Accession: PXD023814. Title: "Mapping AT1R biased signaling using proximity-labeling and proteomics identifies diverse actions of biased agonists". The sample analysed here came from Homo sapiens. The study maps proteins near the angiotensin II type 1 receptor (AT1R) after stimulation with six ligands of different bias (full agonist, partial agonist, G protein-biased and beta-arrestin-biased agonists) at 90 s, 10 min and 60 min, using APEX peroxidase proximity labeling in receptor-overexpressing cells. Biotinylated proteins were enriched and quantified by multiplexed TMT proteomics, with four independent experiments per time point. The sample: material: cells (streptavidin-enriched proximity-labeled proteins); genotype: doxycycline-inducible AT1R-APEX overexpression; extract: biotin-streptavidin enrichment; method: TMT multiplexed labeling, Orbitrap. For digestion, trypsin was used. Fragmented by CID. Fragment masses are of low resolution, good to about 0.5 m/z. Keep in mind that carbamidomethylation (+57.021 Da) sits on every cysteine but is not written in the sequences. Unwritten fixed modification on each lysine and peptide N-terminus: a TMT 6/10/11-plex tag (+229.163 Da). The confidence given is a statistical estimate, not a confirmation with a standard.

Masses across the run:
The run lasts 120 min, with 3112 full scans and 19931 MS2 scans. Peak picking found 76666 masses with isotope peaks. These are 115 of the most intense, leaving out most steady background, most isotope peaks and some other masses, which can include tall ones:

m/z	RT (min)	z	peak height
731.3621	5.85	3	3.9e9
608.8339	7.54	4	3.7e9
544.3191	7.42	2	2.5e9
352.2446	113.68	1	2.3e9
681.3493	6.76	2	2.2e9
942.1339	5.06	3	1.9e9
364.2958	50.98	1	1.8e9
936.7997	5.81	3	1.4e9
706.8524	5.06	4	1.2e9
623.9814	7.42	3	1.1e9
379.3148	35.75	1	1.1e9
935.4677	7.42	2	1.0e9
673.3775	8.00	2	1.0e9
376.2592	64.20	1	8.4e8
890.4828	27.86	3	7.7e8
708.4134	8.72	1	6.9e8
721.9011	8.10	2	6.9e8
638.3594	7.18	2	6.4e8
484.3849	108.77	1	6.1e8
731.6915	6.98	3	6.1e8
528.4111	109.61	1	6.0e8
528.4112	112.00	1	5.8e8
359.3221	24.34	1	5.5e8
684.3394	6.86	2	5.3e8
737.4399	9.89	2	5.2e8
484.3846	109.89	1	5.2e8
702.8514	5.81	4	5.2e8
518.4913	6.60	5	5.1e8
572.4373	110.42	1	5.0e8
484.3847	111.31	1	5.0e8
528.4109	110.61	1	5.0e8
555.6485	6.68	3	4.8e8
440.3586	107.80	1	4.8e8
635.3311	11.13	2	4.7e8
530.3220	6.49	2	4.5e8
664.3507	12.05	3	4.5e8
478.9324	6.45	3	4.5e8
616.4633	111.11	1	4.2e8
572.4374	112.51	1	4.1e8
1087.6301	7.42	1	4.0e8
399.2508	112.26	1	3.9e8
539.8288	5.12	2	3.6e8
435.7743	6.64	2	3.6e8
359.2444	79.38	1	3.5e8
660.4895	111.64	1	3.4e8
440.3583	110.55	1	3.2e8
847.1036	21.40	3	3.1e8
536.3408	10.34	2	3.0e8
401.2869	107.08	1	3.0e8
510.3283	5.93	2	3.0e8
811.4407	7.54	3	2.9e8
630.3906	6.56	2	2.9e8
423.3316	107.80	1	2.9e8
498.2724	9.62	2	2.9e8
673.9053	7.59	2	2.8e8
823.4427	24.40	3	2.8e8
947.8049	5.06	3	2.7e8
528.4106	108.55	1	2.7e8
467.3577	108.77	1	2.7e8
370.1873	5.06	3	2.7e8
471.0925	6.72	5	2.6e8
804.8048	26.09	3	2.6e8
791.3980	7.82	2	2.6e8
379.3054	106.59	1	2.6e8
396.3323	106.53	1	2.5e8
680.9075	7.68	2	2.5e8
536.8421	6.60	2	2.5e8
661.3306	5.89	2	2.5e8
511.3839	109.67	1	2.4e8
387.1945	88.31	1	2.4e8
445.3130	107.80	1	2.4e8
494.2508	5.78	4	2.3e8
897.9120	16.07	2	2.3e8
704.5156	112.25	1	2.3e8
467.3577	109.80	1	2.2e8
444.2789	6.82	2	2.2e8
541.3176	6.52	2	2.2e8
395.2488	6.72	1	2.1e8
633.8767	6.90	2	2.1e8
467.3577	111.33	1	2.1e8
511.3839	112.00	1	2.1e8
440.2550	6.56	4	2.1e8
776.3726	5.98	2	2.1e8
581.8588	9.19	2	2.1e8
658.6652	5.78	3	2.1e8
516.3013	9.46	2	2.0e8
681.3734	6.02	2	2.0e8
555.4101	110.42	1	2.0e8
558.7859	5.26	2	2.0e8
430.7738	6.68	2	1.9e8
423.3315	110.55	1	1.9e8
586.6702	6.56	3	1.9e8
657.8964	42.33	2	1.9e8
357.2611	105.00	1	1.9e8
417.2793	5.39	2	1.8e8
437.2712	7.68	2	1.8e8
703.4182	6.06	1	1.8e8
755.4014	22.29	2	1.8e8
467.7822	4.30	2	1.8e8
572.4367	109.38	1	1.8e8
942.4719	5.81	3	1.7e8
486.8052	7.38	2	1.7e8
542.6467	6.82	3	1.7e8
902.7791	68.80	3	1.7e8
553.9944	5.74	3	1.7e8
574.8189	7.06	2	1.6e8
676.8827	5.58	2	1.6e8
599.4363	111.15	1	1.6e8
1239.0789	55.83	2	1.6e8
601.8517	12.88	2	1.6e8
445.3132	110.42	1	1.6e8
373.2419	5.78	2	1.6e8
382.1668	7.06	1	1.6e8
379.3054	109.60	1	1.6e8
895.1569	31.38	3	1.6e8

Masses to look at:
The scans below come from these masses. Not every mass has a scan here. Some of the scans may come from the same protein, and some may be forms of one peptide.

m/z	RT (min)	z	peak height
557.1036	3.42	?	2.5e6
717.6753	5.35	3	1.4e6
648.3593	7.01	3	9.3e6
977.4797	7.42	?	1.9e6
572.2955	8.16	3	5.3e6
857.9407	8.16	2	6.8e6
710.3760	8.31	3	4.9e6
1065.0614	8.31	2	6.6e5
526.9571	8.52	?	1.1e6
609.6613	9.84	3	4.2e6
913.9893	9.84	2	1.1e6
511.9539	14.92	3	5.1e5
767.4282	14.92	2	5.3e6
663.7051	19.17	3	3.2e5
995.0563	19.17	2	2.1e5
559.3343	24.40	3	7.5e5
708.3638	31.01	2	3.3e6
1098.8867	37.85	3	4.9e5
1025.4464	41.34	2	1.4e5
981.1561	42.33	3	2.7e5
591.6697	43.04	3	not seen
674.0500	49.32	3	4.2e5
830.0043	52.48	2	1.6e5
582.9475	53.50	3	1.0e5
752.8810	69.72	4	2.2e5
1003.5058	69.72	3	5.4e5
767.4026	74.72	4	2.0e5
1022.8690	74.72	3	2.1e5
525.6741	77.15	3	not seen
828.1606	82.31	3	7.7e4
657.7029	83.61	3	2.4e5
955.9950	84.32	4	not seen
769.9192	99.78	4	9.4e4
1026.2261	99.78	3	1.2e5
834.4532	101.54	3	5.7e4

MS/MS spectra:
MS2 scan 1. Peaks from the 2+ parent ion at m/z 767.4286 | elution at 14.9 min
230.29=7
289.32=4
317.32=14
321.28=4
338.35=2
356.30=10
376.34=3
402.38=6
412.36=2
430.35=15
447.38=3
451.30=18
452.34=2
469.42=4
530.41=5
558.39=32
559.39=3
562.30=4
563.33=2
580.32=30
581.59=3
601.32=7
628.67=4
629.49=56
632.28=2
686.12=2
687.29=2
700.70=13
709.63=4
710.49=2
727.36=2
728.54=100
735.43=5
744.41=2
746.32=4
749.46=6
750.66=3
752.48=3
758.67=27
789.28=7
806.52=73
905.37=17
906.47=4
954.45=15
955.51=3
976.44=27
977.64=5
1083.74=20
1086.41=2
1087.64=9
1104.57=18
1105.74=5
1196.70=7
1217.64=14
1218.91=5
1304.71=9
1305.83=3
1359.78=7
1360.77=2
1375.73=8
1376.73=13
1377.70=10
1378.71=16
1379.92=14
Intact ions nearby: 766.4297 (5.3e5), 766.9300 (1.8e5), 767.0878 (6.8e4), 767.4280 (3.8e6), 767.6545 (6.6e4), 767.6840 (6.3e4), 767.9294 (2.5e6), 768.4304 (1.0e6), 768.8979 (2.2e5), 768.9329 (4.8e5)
Proposed peptides:
1) SLQAVPEEIYR	confident
Source protein: Protein scribble homolog (SCRIB, Q14160)
Identified fragments: {"289.32": "a1", "317.32": "b1", "321.28": "y2-NH3", "338.35": "y2", "402.38": "a2", "412.36": "b2-H2O", "430.35": "b2", "451.30": "y3", "452.34": "y3+i", "530.41": "a3", "558.39": "b3", "559.39": "b3+i", "562.30": "y4-H2O", "580.32": "y4", "601.32": "a4", "629.49": "b4", "728.54": "b5", "758.67": "parent-H2O²⁺", "806.52": "y6", "905.37": "y7", "906.47": "y7+i", "954.45": "b7", "955.51": "b7+i", "976.44": "y8", "1083.74": "b8", "1087.64": "y9-NH3", "1104.57": "y9", "1105.74": "y9+i", "1196.70": "b9", "1217.64": "y10", "1359.78": "b10", "1360.77": "b10+i"}

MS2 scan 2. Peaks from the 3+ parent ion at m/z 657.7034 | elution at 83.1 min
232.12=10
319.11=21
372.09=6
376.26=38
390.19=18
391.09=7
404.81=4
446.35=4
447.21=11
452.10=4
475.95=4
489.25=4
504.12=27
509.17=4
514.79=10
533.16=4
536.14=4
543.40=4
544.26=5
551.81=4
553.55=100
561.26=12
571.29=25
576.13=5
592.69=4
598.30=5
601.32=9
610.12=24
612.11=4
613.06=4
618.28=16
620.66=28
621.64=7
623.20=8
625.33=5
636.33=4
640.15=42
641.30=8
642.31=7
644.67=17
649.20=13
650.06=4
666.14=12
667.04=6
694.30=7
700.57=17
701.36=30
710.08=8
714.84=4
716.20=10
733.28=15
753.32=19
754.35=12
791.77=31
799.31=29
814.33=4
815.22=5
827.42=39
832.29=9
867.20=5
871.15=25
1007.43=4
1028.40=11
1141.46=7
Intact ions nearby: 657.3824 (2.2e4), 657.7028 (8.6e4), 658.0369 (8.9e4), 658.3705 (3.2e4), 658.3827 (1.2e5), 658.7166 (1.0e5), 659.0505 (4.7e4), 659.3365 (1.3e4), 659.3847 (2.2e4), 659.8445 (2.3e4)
Proposed peptides:
1) MYVAIQAVLSLYASGR	confident
Source protein: Actin, cytoplasmic 2 (ACTG1, P63261) (or a close relative)
Identified fragments: {"232.12": "y2", "319.11": "y3", "372.09": "y4-H2O", "390.19": "y4", "544.26": "b8-H2O²⁺", "553.55": "b8²⁺", "601.32": "b9-H2O²⁺ or b9-NH3²⁺", "610.12": "b9²⁺", "623.20": "b3", "649.20": "y6-NH3", "650.06": "y6-NH3+i", "694.30": "b4", "701.36": "b11-H2O²⁺", "710.08": "b11²⁺", "753.32": "y7", "791.77": "b12²⁺", "827.42": "b13²⁺"}

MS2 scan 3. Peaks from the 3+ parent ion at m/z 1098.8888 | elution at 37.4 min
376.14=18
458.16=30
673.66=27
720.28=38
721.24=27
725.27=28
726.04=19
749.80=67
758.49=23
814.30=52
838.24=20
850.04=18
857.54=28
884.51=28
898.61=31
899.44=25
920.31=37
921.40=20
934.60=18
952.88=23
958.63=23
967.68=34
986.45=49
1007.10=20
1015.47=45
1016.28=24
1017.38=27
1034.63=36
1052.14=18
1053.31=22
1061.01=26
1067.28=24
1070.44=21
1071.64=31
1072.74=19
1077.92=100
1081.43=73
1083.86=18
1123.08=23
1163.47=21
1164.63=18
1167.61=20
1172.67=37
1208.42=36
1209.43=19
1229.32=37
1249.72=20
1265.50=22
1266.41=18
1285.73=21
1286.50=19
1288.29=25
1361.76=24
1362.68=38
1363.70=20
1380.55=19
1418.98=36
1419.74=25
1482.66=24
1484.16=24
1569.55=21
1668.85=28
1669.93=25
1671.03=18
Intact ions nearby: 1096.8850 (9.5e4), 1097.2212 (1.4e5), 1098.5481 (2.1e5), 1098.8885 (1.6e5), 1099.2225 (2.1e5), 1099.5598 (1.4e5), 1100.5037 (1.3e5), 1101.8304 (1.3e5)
Proposed peptides:
1) VLYDAEISQIHQ(+0.98)SVTDTNVILSM(+15.99)DNSR	unlikely
2) VLYDAEISQIHQSVTDTN(+0.98)VILSM(+15.99)DNSR	unlikely
3) VLYDAEISQ(+0.98)IHQSVTDTNVILSM(+15.99)DNSR	unlikely
Too few site-determining ions to place the modification firmly.
Source protein: Keratin, type II cytoskeletal 2 epidermal (KRT2, P35908) (or a close relative), a common contaminant, if the peptide is right
Identified fragments for the first candidate: {"376.14": "y3", "720.28": "b4", "725.27": "y6", "749.80": "b11²⁺", "814.30": "b12²⁺", "838.24": "y7", "898.61": "y16²⁺ or b14-H2O²⁺", "920.31": "b6", "921.40": "b6+i", "967.68": "y17²⁺", "1015.47": "b16²⁺ or b7-H2O", "1163.47": "b19-H2O²⁺", "1172.67": "b19²⁺", "1229.32": "b20²⁺", "1265.50": "y11", "1266.41": "y11+i", "1285.73": "b21²⁺", "1288.29": "y23²⁺", "1361.76": "b10", "1380.55": "y12", "1484.16": "y26²⁺"}

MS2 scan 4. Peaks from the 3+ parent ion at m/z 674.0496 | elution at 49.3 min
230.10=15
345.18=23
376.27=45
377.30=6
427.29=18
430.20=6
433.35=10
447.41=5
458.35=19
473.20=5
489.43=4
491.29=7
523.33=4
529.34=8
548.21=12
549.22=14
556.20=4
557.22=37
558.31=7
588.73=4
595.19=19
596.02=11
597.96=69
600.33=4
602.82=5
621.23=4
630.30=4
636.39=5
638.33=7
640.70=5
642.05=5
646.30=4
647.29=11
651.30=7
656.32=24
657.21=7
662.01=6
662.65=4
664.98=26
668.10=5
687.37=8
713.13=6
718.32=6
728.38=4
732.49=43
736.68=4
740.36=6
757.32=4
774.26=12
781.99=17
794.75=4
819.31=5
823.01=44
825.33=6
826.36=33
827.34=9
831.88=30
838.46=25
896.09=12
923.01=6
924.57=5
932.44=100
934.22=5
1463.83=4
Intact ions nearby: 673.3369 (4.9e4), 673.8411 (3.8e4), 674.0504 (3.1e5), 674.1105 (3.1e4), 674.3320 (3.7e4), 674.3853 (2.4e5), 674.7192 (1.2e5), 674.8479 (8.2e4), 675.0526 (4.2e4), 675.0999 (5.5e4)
Proposed peptides:
1) DIVPGDIVEIAVGDK with a sodium ion in place of a proton (+21.982 Da) (unlocalised)	probable
Source protein: Sarcoplasmic/endoplasmic reticulum calcium ATPase 2 (ATP2A2, P16615)
Identified fragments: {"345.18": "b1", "376.27": "y1", "377.30": "y1+i", "430.20": "a2", "458.35": "b2", "473.20": "y2-H2O", "491.29": "y2", "529.34": "a3", "548.21": "y3", "557.22": "b3", "558.31": "b3+i", "595.19": "b9²⁺", "597.96": "y9²⁺", "630.30": "y4-NH3", "636.39": "b4-H2O", "647.29": "y4", "668.10": "parent-H2O³⁺", "687.37": "b11²⁺", "718.32": "y5", "732.49": "y12²⁺", "781.99": "y13²⁺", "823.01": "b14²⁺", "826.36": "b6", "827.34": "b6+i", "838.46": "y14²⁺", "1463.83": "y12"}

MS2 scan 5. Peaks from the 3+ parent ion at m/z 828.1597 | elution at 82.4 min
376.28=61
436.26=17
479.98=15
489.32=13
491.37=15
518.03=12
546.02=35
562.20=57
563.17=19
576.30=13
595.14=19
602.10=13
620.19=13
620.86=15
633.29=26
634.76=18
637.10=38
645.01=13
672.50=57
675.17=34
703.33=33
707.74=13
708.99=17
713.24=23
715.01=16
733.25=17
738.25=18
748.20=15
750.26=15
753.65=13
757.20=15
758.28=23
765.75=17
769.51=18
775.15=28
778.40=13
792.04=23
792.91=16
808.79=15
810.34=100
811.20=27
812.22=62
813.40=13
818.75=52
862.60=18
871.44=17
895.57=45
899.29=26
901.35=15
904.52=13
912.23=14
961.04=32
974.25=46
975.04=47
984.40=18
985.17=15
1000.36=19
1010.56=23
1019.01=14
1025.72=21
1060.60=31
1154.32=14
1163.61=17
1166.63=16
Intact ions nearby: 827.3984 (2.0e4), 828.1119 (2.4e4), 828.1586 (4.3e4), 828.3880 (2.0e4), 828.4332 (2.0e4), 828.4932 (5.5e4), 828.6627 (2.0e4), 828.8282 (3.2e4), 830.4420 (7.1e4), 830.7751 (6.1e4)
Proposed peptides:
1) LSSQLILLQAWTSHLWK	confident
Source protein: ER membrane protein complex subunit 1 (EMC1, Q8N766)
Identified fragments: {"376.28": "y1", "562.20": "y2", "563.17": "y2+i", "645.01": "b4", "675.17": "y3", "758.28": "b5", "812.22": "y4", "813.40": "y4+i", "871.44": "b6", "895.57": "b14-H2O²⁺", "899.29": "y5", "904.52": "b14²⁺", "961.04": "b15²⁺", "984.40": "b7", "1000.36": "y6"}

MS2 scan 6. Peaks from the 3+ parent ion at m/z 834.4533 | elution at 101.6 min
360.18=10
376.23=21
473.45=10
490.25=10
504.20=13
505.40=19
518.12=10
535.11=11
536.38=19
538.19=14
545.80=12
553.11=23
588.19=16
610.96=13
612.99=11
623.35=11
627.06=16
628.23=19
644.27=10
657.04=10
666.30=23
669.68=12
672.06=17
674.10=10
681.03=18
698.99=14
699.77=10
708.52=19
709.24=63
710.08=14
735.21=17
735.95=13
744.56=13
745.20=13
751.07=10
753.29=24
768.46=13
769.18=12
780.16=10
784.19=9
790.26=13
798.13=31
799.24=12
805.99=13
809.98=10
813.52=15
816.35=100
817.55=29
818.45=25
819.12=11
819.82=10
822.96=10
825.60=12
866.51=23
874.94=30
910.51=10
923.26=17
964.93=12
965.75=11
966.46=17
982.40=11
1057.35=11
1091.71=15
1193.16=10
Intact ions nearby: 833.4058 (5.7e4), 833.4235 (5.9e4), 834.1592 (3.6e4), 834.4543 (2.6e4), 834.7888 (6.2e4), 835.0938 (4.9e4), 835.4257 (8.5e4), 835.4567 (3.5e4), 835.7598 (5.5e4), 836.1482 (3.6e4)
Proposed peptides:
1) FNTPAMYVAIQAVLSLYASGR	probable
Source protein: Actin, cytoplasmic 2 (ACTG1, P63261) (or a close relative)
Identified fragments: {"553.11": "y5", "666.30": "y6", "753.29": "y7", "769.18": "b12²⁺", "805.99": "y15²⁺", "866.51": "y8", "874.94": "b14²⁺"}

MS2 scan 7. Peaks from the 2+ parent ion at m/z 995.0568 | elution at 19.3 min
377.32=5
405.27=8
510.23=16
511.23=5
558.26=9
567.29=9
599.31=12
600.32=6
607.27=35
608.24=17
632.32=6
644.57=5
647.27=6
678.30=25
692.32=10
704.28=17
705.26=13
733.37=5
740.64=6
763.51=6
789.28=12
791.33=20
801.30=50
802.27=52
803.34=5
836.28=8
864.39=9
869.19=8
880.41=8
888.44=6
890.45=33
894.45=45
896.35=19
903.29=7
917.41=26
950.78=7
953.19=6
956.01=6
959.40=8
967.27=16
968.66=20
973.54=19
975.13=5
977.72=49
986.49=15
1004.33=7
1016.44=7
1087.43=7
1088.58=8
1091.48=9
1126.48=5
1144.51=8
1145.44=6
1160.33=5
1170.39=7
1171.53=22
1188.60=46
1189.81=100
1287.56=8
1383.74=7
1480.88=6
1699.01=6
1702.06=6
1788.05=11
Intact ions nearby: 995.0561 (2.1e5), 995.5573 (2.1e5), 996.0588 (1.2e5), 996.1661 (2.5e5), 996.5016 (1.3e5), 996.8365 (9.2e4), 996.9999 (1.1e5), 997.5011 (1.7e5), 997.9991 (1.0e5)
Proposed peptides:
1) RYEPIQATPPPPPLPS	confident
Source protein: Tight junction protein 1 (TJP1, Q07157)
Identified fragments: {"510.23": "y5", "511.23": "y5+i", "607.27": "y6", "608.24": "y6+i", "678.30": "b3", "692.32": "b10²⁺", "704.28": "y7", "801.30": "y8", "888.44": "b5", "894.45": "b14²⁺", "973.54": "y10", "1016.44": "b6", "1087.43": "b7", "1171.53": "b8-NH3", "1188.60": "b8"}

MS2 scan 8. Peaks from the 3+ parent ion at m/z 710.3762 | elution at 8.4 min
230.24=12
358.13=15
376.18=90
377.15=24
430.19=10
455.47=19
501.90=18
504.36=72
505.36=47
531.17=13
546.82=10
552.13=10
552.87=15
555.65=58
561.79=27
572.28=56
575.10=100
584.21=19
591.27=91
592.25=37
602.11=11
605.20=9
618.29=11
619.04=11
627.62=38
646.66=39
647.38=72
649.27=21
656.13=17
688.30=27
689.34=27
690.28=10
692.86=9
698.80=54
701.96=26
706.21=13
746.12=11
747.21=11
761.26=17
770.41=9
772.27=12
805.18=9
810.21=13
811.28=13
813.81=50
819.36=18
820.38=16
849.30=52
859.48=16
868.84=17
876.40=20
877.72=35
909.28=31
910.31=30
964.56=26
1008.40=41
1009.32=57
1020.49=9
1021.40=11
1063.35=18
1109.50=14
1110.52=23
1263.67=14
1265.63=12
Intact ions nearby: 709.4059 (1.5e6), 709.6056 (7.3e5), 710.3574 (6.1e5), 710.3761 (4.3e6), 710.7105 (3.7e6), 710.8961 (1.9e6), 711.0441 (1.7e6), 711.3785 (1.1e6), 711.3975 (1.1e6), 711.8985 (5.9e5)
Proposed peptides:
1) YSNSEVVTGSGLDSQK	confident
Source protein: Cytoplasmic FMR1-interacting protein 2 (CYFIP2, Q96F07)
Identified fragments: {"376.18": "y1", "377.15": "y1+i", "504.36": "y2", "555.65": "b8²⁺", "561.79": "y9²⁺", "584.21": "b9²⁺", "591.27": "y3", "592.25": "y3+i", "618.29": "b10-H2O²⁺", "627.62": "b10²⁺", "646.66": "b11-H2O²⁺", "688.30": "y4-H2O", "706.21": "y4", "810.21": "b5", "813.81": "b14²⁺", "819.36": "y5", "876.40": "y6", "877.72": "b15²⁺", "909.28": "b6", "1008.40": "b7", "1020.49": "y8", "1109.50": "b8"}

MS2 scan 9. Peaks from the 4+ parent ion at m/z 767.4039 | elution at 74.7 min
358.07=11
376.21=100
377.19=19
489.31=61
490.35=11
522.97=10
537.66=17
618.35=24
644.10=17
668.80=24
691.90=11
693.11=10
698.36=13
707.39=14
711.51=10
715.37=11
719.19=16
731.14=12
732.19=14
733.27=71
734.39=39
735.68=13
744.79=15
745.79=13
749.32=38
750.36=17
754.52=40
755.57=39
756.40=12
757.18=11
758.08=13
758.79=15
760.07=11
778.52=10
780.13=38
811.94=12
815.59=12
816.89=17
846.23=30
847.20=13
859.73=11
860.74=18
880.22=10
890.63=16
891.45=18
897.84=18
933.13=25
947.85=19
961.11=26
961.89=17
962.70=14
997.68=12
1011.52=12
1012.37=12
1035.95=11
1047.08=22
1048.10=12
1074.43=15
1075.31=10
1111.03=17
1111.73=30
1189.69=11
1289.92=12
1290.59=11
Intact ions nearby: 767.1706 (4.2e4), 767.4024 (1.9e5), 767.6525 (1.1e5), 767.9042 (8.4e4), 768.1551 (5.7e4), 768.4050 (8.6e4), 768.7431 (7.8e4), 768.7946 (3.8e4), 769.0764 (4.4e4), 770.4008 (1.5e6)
Proposed peptides:
1) LDGETTDLQDQIAELQAQIDELK plus a sodium ion in place of a proton (+21.982 Da), site not determined	probable
Source protein: Myosin-10 (MYH10, P35580)
Identified fragments: {"376.21": "y1", "377.19": "y1+i", "489.31": "y2", "490.35": "y2+i", "618.35": "y3", "733.27": "y4", "734.39": "y4+i", "754.52": "y11²⁺", "780.13": "b12²⁺", "815.59": "b13²⁺", "846.23": "y5 or b6", "933.13": "y14²⁺", "1011.52": "b16²⁺", "1047.08": "b17²⁺", "1074.43": "b8", "1075.31": "b8+i", "1111.03": "y17²⁺ or b18²⁺"}

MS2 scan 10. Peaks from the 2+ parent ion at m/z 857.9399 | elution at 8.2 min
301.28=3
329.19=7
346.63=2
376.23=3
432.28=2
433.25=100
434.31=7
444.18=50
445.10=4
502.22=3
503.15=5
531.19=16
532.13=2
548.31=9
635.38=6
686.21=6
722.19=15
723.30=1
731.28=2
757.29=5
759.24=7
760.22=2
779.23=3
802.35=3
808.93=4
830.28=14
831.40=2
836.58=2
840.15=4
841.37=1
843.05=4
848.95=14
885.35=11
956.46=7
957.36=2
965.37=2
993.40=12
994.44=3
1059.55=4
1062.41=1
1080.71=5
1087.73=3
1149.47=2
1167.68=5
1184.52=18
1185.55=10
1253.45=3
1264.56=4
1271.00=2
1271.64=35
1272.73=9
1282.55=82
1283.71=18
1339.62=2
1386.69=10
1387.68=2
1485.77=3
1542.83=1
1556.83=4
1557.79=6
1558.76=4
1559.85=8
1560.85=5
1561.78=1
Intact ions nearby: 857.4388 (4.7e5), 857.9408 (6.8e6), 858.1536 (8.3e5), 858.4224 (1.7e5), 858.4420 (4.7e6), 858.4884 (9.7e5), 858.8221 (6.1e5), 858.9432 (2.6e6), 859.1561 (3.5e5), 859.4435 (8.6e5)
Proposed peptides:
1) VDSPMAYSSN(+0.98)GK	confident
Source protein: Occludin (OCLN, Q16625)
Identified fragments: {"301.28": "a1", "329.19": "b1", "376.23": "y1", "433.25": "y2", "434.31": "y2+i", "444.18": "b2", "445.10": "b2+i", "503.15": "a3", "531.19": "b3", "532.13": "b3+i", "548.31": "y3", "635.38": "y4", "722.19": "y5", "723.30": "y5+i", "731.28": "a5", "759.24": "b5", "760.22": "b5+i", "802.35": "a6", "830.28": "b6", "831.40": "b6+i", "848.95": "parent-H2O²⁺", "885.35": "y6", "956.46": "y7", "957.36": "y7+i", "965.37": "a7", "993.40": "b7", "994.44": "b7+i", "1062.41": "b8-H2O", "1149.47": "b9-H2O", "1184.52": "y9", "1185.55": "y9+i", "1253.45": "y10-H2O", "1264.56": "b10-H2O", "1271.64": "y10", "1272.73": "y10+i", "1282.55": "b10", "1283.71": "b10+i", "1339.62": "b11", "1386.69": "y11", "1387.68": "y11+i"}

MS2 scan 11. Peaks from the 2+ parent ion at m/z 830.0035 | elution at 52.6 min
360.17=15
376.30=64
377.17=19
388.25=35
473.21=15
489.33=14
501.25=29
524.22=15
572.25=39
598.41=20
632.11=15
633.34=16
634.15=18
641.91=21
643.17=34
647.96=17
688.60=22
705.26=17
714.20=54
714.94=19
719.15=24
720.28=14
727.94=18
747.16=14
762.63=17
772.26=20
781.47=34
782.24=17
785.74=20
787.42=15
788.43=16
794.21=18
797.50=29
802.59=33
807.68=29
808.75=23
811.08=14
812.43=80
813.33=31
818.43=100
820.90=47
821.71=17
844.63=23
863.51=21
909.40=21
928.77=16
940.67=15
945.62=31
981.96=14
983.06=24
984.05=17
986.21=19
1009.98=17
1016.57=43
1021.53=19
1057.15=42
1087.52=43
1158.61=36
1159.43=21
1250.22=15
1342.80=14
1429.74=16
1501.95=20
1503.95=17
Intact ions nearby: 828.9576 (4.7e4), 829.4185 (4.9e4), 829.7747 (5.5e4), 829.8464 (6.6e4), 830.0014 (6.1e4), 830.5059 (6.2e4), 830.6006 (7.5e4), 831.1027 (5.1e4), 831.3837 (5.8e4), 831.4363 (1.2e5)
Proposed peptides:
1) SALAAAILATTLTGR	confident
Source protein: Centrosomal protein of 89 kDa (CEP89, Q96ST8)
Identified fragments: {"360.17": "a2 or y7²⁺", "388.25": "b2", "473.21": "a3 or y9²⁺", "501.25": "b3", "572.25": "b4", "643.17": "b5", "714.20": "b6", "719.15": "y7", "720.28": "y7+i", "820.90": "parent-H2O²⁺", "940.67": "b8", "945.62": "y9", "1016.57": "y10", "1087.52": "y11", "1158.61": "y12", "1159.43": "y12+i", "1342.80": "y14"}

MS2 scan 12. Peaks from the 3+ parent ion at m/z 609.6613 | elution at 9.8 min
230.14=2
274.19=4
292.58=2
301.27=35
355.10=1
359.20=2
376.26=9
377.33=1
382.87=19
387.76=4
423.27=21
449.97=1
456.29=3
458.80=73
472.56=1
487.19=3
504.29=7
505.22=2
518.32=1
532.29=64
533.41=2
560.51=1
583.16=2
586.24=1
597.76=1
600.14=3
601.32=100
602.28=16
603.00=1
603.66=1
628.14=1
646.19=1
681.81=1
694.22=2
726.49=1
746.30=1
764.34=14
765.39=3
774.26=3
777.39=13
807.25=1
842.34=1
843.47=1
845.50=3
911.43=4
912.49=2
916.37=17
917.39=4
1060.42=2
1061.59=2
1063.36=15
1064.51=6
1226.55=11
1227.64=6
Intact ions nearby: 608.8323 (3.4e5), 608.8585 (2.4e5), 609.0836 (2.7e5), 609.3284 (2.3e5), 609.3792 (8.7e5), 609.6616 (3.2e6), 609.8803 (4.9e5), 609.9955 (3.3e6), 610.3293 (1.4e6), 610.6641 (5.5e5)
Proposed peptides:
1) EDTAQAAFYPQK	confident
Source protein: Tight junction protein 1 (TJP1, Q07157)
Identified fragments: {"301.27": "y3²⁺", "376.26": "y1", "377.33": "y1+i", "382.87": "y4²⁺", "387.76": "b5²⁺", "423.27": "b6²⁺", "458.80": "b7²⁺", "487.19": "y2-NH3", "504.29": "y2", "505.22": "y2+i", "532.29": "b8²⁺", "601.32": "y3", "602.28": "y3+i", "764.34": "y4", "765.39": "y4+i", "774.26": "b5", "845.50": "b6", "911.43": "y5", "912.49": "y5+i", "916.37": "b7", "917.39": "b7+i", "1063.36": "b8", "1064.51": "b8+i", "1226.55": "b9", "1227.64": "b9+i"}

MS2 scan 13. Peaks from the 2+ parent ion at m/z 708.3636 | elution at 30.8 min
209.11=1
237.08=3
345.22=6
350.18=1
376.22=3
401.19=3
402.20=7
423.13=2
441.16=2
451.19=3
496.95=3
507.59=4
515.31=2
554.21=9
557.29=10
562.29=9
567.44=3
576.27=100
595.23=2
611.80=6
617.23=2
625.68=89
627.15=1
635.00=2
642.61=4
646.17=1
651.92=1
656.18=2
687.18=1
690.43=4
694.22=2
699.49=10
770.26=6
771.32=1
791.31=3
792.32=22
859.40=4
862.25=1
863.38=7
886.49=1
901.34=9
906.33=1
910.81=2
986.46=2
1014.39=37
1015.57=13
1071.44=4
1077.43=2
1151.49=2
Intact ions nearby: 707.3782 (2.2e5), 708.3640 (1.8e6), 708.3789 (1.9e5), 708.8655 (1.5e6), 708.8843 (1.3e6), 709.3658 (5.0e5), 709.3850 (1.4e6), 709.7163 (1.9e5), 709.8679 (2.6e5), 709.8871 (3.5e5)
Proposed peptides:
1) DPDVNMLHVF	confident
Source protein: Acyl-CoA 6-desaturase (FADS2, O95864)
Identified fragments: {"345.22": "b1", "402.20": "y3", "557.29": "b3", "576.27": "b8²⁺", "625.68": "b9²⁺", "699.49": "parent-H2O²⁺", "770.26": "b5", "771.32": "b5+i", "859.40": "y7", "901.34": "b6", "1014.39": "b7", "1015.57": "b7+i", "1071.44": "y9"}

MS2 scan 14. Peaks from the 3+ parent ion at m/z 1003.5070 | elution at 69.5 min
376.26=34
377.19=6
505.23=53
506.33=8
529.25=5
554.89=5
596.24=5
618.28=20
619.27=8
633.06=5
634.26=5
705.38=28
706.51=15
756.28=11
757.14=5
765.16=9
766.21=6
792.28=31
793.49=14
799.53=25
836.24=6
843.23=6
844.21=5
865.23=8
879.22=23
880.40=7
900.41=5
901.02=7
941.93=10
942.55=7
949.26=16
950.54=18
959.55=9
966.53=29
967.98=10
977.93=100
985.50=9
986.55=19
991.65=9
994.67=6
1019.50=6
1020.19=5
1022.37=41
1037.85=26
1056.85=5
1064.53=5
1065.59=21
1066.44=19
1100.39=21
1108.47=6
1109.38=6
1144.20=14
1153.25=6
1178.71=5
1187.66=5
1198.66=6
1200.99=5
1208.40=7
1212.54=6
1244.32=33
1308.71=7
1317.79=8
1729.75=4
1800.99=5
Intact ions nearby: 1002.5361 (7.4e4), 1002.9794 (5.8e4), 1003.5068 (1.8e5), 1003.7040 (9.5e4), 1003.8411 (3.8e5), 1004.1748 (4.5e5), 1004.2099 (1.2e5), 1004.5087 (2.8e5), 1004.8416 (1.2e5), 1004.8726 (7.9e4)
Proposed peptides:
1) LCYVALDFEQEMATAASSSSLEK	confident
Source protein: Actin, cytoplasmic 2 (ACTG1, P63261) (or a close relative)
Identified fragments: {"376.26": "y1", "377.19": "y1+i", "505.23": "y2", "506.33": "y2+i", "554.89": "y9²⁺", "618.28": "y3", "619.27": "y3+i", "705.38": "y4", "765.16": "b4", "766.21": "b4+i", "792.28": "y5", "799.53": "b11²⁺", "836.24": "b5", "865.23": "b12²⁺", "879.22": "y6", "880.40": "y6+i", "900.41": "b13²⁺", "941.93": "b14-H2O²⁺", "949.26": "b6", "966.53": "y7", "977.93": "b15-H2O²⁺", "986.55": "b15²⁺", "1019.50": "y8-H2O", "1022.37": "b16²⁺", "1064.53": "b7", "1065.59": "b17²⁺", "1100.39": "b18-H2O²⁺ or b18-NH3²⁺", "1108.47": "y9"}

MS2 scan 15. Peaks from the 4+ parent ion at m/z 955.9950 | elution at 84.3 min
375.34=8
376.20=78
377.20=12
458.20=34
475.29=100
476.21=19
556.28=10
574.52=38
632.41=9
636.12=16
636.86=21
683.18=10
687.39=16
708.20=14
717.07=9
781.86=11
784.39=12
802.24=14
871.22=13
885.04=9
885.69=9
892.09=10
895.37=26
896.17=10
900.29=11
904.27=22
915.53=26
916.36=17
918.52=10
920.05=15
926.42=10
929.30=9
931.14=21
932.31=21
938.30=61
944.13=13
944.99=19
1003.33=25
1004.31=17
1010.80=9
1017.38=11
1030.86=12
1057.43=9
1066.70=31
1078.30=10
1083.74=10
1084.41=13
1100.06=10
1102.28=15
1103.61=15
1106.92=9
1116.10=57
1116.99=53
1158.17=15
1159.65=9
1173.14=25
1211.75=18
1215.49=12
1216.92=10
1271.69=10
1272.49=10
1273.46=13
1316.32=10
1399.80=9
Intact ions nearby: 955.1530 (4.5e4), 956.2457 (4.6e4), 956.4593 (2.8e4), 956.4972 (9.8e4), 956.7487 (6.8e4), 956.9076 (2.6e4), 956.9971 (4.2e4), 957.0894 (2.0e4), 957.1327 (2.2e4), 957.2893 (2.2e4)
Proposed peptides:
1) DLPQTMDQIQDQFNDLVISDGSSLEDLVVK	probable
Source protein: Polyadenylate-binding protein-interacting protein 2 (PAIP2, Q9BPZ3)
Identified fragments: {"376.20": "y1", "377.20": "y1+i", "458.20": "b2", "475.29": "y2", "476.21": "y2+i", "574.52": "y3", "687.39": "y4", "784.39": "b5", "915.53": "b6", "916.36": "b6+i", "1057.43": "b16-H2O²⁺", "1066.70": "b16²⁺", "1116.10": "b17²⁺", "1211.75": "y20²⁺", "1271.69": "b9", "1272.49": "b9+i", "1273.46": "b20²⁺"}

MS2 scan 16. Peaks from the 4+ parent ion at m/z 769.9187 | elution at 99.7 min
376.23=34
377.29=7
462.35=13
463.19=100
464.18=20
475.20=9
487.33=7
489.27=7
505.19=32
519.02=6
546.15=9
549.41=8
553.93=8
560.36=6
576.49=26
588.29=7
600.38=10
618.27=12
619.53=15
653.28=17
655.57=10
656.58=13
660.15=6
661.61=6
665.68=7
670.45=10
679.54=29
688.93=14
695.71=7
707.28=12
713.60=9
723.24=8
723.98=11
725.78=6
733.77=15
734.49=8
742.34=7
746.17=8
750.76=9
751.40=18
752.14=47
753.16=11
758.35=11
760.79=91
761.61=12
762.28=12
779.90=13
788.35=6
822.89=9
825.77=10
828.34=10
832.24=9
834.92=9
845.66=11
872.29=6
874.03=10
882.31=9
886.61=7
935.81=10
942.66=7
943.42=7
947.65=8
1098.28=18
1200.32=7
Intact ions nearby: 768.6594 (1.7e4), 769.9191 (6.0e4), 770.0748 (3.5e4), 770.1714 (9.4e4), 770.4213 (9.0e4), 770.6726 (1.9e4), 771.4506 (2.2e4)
Proposed peptides:
1) YSVWIGGSILASLSTFQQM(+15.99)WISK	confident
Source protein: Actin, cytoplasmic 2 (ACTG1, P63261) (or a close relative)
Identified fragments: {"376.23": "y1", "377.29": "y1+i", "463.19": "y2", "464.18": "y2+i", "576.49": "y3", "688.93": "b11²⁺", "707.28": "y9²⁺", "762.28": "y4", "779.90": "b13-H2O²⁺", "874.03": "b15-H2O²⁺", "886.61": "y13²⁺", "947.65": "b16-H2O²⁺"}

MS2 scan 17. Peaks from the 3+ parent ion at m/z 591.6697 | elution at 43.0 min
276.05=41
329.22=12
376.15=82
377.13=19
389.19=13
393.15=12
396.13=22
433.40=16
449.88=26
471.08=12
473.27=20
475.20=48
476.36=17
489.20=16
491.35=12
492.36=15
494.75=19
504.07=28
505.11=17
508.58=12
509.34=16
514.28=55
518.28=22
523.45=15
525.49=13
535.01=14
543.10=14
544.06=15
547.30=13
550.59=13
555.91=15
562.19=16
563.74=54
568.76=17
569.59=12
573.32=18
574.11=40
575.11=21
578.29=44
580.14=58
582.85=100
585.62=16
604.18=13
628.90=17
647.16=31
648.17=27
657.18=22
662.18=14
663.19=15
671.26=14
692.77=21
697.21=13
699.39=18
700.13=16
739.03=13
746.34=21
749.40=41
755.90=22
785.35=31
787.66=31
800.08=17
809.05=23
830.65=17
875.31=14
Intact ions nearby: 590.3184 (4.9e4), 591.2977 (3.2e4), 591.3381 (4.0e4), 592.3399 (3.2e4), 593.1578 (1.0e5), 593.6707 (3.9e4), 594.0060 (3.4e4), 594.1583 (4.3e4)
Proposed peptides:
1) INSLQLEVEELTR	probable
Source protein: Isoform 3 of Protein RUFY3 (RUFY3, Q7L099-3) (or a close relative)
Identified fragments: {"276.05": "y2", "389.19": "y3", "449.88": "b6²⁺", "494.75": "y8²⁺", "514.28": "b7²⁺", "518.28": "y4", "563.74": "b8²⁺", "647.16": "y5", "657.18": "b4", "692.77": "b10²⁺", "746.34": "y6", "749.40": "b11²⁺", "785.35": "b5", "800.08": "b12²⁺", "875.31": "y7"}

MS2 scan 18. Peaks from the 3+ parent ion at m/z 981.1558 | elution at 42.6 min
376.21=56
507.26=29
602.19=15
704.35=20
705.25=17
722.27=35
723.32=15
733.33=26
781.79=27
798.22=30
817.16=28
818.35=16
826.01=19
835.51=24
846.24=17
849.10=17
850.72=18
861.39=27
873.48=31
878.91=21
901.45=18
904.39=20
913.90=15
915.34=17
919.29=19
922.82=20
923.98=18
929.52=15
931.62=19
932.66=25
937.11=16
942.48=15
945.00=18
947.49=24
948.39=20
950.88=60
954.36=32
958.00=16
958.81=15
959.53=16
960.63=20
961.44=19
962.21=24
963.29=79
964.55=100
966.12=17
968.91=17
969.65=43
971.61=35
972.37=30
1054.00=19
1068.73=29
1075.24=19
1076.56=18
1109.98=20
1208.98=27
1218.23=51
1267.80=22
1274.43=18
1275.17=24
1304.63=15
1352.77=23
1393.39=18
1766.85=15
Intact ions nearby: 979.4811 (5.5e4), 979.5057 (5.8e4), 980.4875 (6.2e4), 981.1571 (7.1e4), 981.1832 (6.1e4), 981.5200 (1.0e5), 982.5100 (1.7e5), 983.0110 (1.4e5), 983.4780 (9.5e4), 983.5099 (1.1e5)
Proposed peptides:
1) EENMDLNNMNQSLTLELNTMK at M+1	possible
2) EENMDLN(+0.98)NMNQSLTLELNTMK	unlikely
3) EENMDLNNMN(+0.98)QSLTLELNTMK	unlikely
4) EENMDLNN(+0.98)MNQSLTLELNTMK	unlikely
Either deamidation, or the instrument picked a heavier isotope.
Source protein: Centrosomal protein of 89 kDa (CEP89, Q96ST8)
Identified fragments for the first candidate: {"376.21": "y1", "507.26": "y2", "602.19": "b3", "704.35": "y4-H2O", "722.27": "y4", "723.32": "y4+i", "733.33": "b4", "781.79": "b11²⁺", "835.51": "y5", "932.66": "b14²⁺", "947.49": "y6-NH3", "964.55": "y6", "1109.98": "b17²⁺"}

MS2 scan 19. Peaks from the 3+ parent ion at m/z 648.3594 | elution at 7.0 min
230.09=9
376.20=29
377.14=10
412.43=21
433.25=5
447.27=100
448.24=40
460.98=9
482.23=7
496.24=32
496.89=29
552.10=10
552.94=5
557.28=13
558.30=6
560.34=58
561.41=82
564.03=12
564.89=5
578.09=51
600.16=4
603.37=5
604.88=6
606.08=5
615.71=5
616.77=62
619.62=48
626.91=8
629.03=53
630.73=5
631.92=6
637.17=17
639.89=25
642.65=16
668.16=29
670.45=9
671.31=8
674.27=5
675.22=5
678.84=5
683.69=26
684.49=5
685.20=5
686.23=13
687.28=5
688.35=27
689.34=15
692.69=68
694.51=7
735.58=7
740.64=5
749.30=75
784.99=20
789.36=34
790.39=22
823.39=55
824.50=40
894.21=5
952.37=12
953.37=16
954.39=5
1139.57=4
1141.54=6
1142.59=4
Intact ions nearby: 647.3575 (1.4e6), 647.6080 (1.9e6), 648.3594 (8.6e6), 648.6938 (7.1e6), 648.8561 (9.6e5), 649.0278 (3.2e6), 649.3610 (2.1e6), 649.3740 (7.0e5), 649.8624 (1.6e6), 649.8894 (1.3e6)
Proposed peptides:
1) PTEEHPAYTQIAK	confident
Source protein: Secretory carrier-associated membrane protein 1 (SCAMP1, O15126)
Identified fragments: {"376.20": "y1", "377.14": "y1+i", "412.43": "b5²⁺", "447.27": "y2", "448.24": "y2+i", "460.98": "b6²⁺", "496.24": "b7²⁺", "557.28": "b3", "558.30": "b3+i", "560.34": "y3", "578.09": "b8²⁺", "642.65": "parent-H2O³⁺", "670.45": "y4-H2O", "686.23": "b4", "687.28": "b4+i", "688.35": "y4", "689.34": "y4+i", "692.69": "b10²⁺", "749.30": "b11²⁺", "789.36": "y5", "790.39": "y5+i", "823.39": "b5", "952.37": "y6"}

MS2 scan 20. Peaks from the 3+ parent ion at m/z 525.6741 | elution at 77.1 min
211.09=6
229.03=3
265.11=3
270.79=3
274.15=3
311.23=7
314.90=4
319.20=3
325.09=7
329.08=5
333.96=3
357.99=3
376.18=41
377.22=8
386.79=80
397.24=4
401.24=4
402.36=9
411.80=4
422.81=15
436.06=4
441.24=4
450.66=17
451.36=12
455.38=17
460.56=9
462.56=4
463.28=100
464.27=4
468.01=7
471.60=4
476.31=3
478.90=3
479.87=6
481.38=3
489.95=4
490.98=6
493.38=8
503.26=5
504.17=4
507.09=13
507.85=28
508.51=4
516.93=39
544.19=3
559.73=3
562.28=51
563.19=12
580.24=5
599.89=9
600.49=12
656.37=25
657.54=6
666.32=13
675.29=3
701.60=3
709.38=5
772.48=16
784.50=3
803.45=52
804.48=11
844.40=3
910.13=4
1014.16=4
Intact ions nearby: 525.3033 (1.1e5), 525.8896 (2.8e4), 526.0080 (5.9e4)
Proposed peptides:
1) LSIIFPLWK	confident
Source protein: Phosphatidylinositol 4-phosphate 3-kinase C2 domain-containing subunit alpha (PIK3C2A, O00443)
Identified fragments: {"376.18": "y1", "377.22": "y1+i", "386.79": "y4²⁺", "402.36": "b5²⁺", "450.66": "b6²⁺", "460.56": "y5²⁺", "507.09": "b7²⁺", "516.93": "y6²⁺", "562.28": "y2", "563.19": "y2+i", "600.49": "b8²⁺", "656.37": "b4", "657.54": "b4+i", "675.29": "y3", "772.48": "y4", "803.45": "b5", "804.48": "b5+i"}

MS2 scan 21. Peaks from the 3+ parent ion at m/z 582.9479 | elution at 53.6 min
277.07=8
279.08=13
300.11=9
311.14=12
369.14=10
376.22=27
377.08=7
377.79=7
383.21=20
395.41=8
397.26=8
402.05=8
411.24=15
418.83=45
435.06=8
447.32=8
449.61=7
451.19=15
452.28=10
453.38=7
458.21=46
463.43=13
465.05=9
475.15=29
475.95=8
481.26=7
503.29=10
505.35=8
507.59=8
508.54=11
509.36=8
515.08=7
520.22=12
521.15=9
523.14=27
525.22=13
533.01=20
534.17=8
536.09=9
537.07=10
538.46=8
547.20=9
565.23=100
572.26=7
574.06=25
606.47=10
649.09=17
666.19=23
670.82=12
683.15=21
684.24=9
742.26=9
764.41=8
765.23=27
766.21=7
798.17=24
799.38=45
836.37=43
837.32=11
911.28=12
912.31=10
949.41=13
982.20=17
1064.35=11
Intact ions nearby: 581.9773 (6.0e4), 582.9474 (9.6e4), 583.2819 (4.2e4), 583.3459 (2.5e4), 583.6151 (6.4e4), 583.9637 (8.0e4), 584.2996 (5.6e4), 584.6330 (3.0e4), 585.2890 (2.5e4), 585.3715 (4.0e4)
Against scan 14, this peptide measures about 1261.68 Da lighter. Shared peaks include scan 14's b4, b5, b6 and b11²⁺.
Proposed peptides:
1) LCYVALDFEQEM	confident
Source protein: Actin, cytoplasmic 2 (ACTG1, P63261) (or a close relative)
Identified fragments: {"279.08": "y2", "418.83": "b5²⁺", "475.15": "a2 or b6²⁺", "503.29": "b2", "536.09": "y4", "606.47": "b8²⁺", "666.19": "b3", "670.82": "b9²⁺", "683.15": "y5", "684.24": "y5+i", "765.23": "b4", "766.21": "b4+i", "798.17": "y6", "799.38": "b11²⁺", "836.37": "b5", "837.32": "b5+i", "911.28": "y7", "949.41": "b6", "1064.35": "y9-NH3 or b7"}

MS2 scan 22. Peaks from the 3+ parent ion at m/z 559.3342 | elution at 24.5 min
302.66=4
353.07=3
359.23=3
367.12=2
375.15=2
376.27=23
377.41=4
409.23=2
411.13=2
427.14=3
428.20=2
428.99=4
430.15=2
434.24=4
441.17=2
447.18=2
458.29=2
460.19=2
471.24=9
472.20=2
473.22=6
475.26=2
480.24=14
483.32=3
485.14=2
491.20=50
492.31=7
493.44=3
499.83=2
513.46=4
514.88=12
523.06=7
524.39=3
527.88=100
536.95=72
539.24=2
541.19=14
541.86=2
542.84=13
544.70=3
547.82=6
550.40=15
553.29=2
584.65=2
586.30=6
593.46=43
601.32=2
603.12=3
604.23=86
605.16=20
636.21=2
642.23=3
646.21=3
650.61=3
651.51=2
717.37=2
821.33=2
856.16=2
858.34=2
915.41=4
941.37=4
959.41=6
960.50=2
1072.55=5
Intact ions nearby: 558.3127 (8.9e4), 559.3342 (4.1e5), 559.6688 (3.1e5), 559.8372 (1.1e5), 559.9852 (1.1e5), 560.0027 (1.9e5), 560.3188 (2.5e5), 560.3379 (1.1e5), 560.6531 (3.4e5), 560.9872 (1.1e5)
Proposed peptides:
1) FWGPLELVEK	possible
Source protein: Isoform 3 of Protein RUFY3 (RUFY3, Q7L099-3) (or a close relative), if the peptide is right
Identified fragments: {"376.27": "y1", "377.41": "y1+i", "471.24": "b6-H2O²⁺ or y6-H2O²⁺", "480.24": "y6²⁺ or b6²⁺", "527.88": "b7-H2O²⁺", "536.95": "b7²⁺", "604.23": "y3", "605.16": "y3+i", "1072.55": "b7"}

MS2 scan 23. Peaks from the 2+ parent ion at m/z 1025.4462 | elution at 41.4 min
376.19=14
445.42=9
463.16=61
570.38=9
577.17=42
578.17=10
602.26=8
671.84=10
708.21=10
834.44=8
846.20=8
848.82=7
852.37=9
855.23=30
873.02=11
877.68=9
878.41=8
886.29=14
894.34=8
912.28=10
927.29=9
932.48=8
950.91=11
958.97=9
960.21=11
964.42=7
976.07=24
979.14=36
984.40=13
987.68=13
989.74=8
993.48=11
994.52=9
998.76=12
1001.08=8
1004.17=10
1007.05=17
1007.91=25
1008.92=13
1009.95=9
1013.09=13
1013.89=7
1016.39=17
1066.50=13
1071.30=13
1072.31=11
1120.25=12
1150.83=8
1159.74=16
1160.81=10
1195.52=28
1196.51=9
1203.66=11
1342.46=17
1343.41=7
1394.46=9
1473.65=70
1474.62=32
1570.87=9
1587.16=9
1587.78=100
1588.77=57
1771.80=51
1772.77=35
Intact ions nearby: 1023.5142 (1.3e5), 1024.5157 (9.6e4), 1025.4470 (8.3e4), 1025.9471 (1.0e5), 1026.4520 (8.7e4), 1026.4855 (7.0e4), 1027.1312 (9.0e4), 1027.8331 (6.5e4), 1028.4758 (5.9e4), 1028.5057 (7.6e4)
Proposed peptides:
1) ECTMDLSEFMNPSPY	confident
Source protein: H(+)/Cl(-) exchange transporter 7 (CLCN7, P51798)
Identified fragments: {"463.16": "y4", "577.17": "y5", "578.17": "y5+i", "602.26": "b3-H2O", "708.21": "y6", "855.23": "y7", "979.14": "b6", "984.40": "y8", "1016.39": "parent-H2O²⁺", "1066.50": "b7", "1071.30": "y9", "1072.31": "y9+i", "1195.52": "b8", "1196.51": "b8+i", "1342.46": "b9", "1343.41": "b9+i", "1473.65": "b10", "1474.62": "b10+i", "1587.78": "b11", "1588.77": "b11+i", "1771.80": "b13", "1772.77": "b13+i"}

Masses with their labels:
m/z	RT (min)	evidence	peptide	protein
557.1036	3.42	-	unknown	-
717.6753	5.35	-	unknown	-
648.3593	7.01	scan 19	PTEEHPAYTQIAK	SCAMP1
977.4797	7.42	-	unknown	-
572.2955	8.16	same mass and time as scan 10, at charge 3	VDSPMAYSSN(+0.98)GK	OCLN
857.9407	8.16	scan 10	VDSPMAYSSN(+0.98)GK	OCLN
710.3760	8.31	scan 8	YSNSEVVTGSGLDSQK	CYFIP2
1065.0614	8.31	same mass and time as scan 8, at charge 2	YSNSEVVTGSGLDSQK	CYFIP2
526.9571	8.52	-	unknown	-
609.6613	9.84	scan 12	EDTAQAAFYPQK	TJP1
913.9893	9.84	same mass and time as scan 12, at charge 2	EDTAQAAFYPQK	TJP1
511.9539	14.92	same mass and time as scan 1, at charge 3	SLQAVPEEIYR	SCRIB
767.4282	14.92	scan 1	SLQAVPEEIYR	SCRIB
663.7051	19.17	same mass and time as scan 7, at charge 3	RYEPIQATPPPPPLPS	TJP1
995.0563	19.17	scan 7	RYEPIQATPPPPPLPS	TJP1
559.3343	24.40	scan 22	FWGPLELVEK (uncertain)	RUFY3 (or a close relative), if the peptide is right
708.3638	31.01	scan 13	DPDVNMLHVF	FADS2
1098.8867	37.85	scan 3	VLYDAEISQIHQ(+0.98)SVTDTNVILSM(+15.99)DNSR (only a guess)	KRT2 (or a close relative), a contaminant, if the peptide is right
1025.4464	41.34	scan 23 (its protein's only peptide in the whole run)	ECTMDLSEFMNPSPY	CLCN7 (rests on one peptide)
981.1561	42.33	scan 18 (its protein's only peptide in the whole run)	EENMDLNNMNQSLTLELNTMK at M+1 (uncertain)	CEP89 (rests on one peptide)
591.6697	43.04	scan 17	INSLQLEVEELTR	RUFY3 (or a close relative)
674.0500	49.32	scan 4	DIVPGDIVEIAVGDK and a sodium ion in place of a proton (+21.982 Da), position not fixed by the fragments	ATP2A2
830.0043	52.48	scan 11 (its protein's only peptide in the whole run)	SALAAAILATTLTGR	CEP89 (rests on one peptide)
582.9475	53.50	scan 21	LCYVALDFEQEM	ACTG1 (or a close relative)
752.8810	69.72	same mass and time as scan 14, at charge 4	LCYVALDFEQEMATAASSSSLEK	ACTG1 (or a close relative)
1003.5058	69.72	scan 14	LCYVALDFEQEMATAASSSSLEK	ACTG1 (or a close relative)
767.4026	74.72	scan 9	LDGETTDLQDQIAELQAQIDELK plus a sodium ion in place of a proton (+21.982 Da), site not determined	MYH10
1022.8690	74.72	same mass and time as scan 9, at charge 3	LDGETTDLQDQIAELQAQIDELK with a sodium ion in place of a proton (+21.982 Da) (unlocalised)	MYH10
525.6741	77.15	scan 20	LSIIFPLWK	PIK3C2A
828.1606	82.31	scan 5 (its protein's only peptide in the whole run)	LSSQLILLQAWTSHLWK	EMC1 (rests on one peptide)
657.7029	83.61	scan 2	MYVAIQAVLSLYASGR	ACTG1 (or a close relative)
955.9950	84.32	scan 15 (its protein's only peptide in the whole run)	DLPQTMDQIQDQFNDLVISDGSSLEDLVVK	PAIP2 (rests on one peptide)
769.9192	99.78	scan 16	YSVWIGGSILASLSTFQQM(+15.99)WISK	ACTG1 (or a close relative)
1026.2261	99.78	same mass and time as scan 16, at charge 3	YSVWIGGSILASLSTFQQM(+15.99)WISK	ACTG1 (or a close relative)
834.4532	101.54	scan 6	FNTPAMYVAIQAVLSLYASGR	ACTG1 (or a close relative)

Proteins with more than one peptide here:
- Scans 2, 6, 14, 16 and 21: 5 peptides of Actin, cytoplasmic 2 (ACTG1, P63261). These scans cover residues 127-147, 216-238 and 337-359 of its 375 residues. Each could also come from a close relative.
- Scans 7 and 12: 2 peptides of Tight junction protein 1 (TJP1, Q07157). These scans cover residues 1418-1433 and 1491-1502 of its 1748 residues.
- Scans 11 and 18: 2 peptides of Centrosomal protein of 89 kDa (CEP89, Q96ST8). These scans cover residues 50-64 and 245-265 of its 783 residues.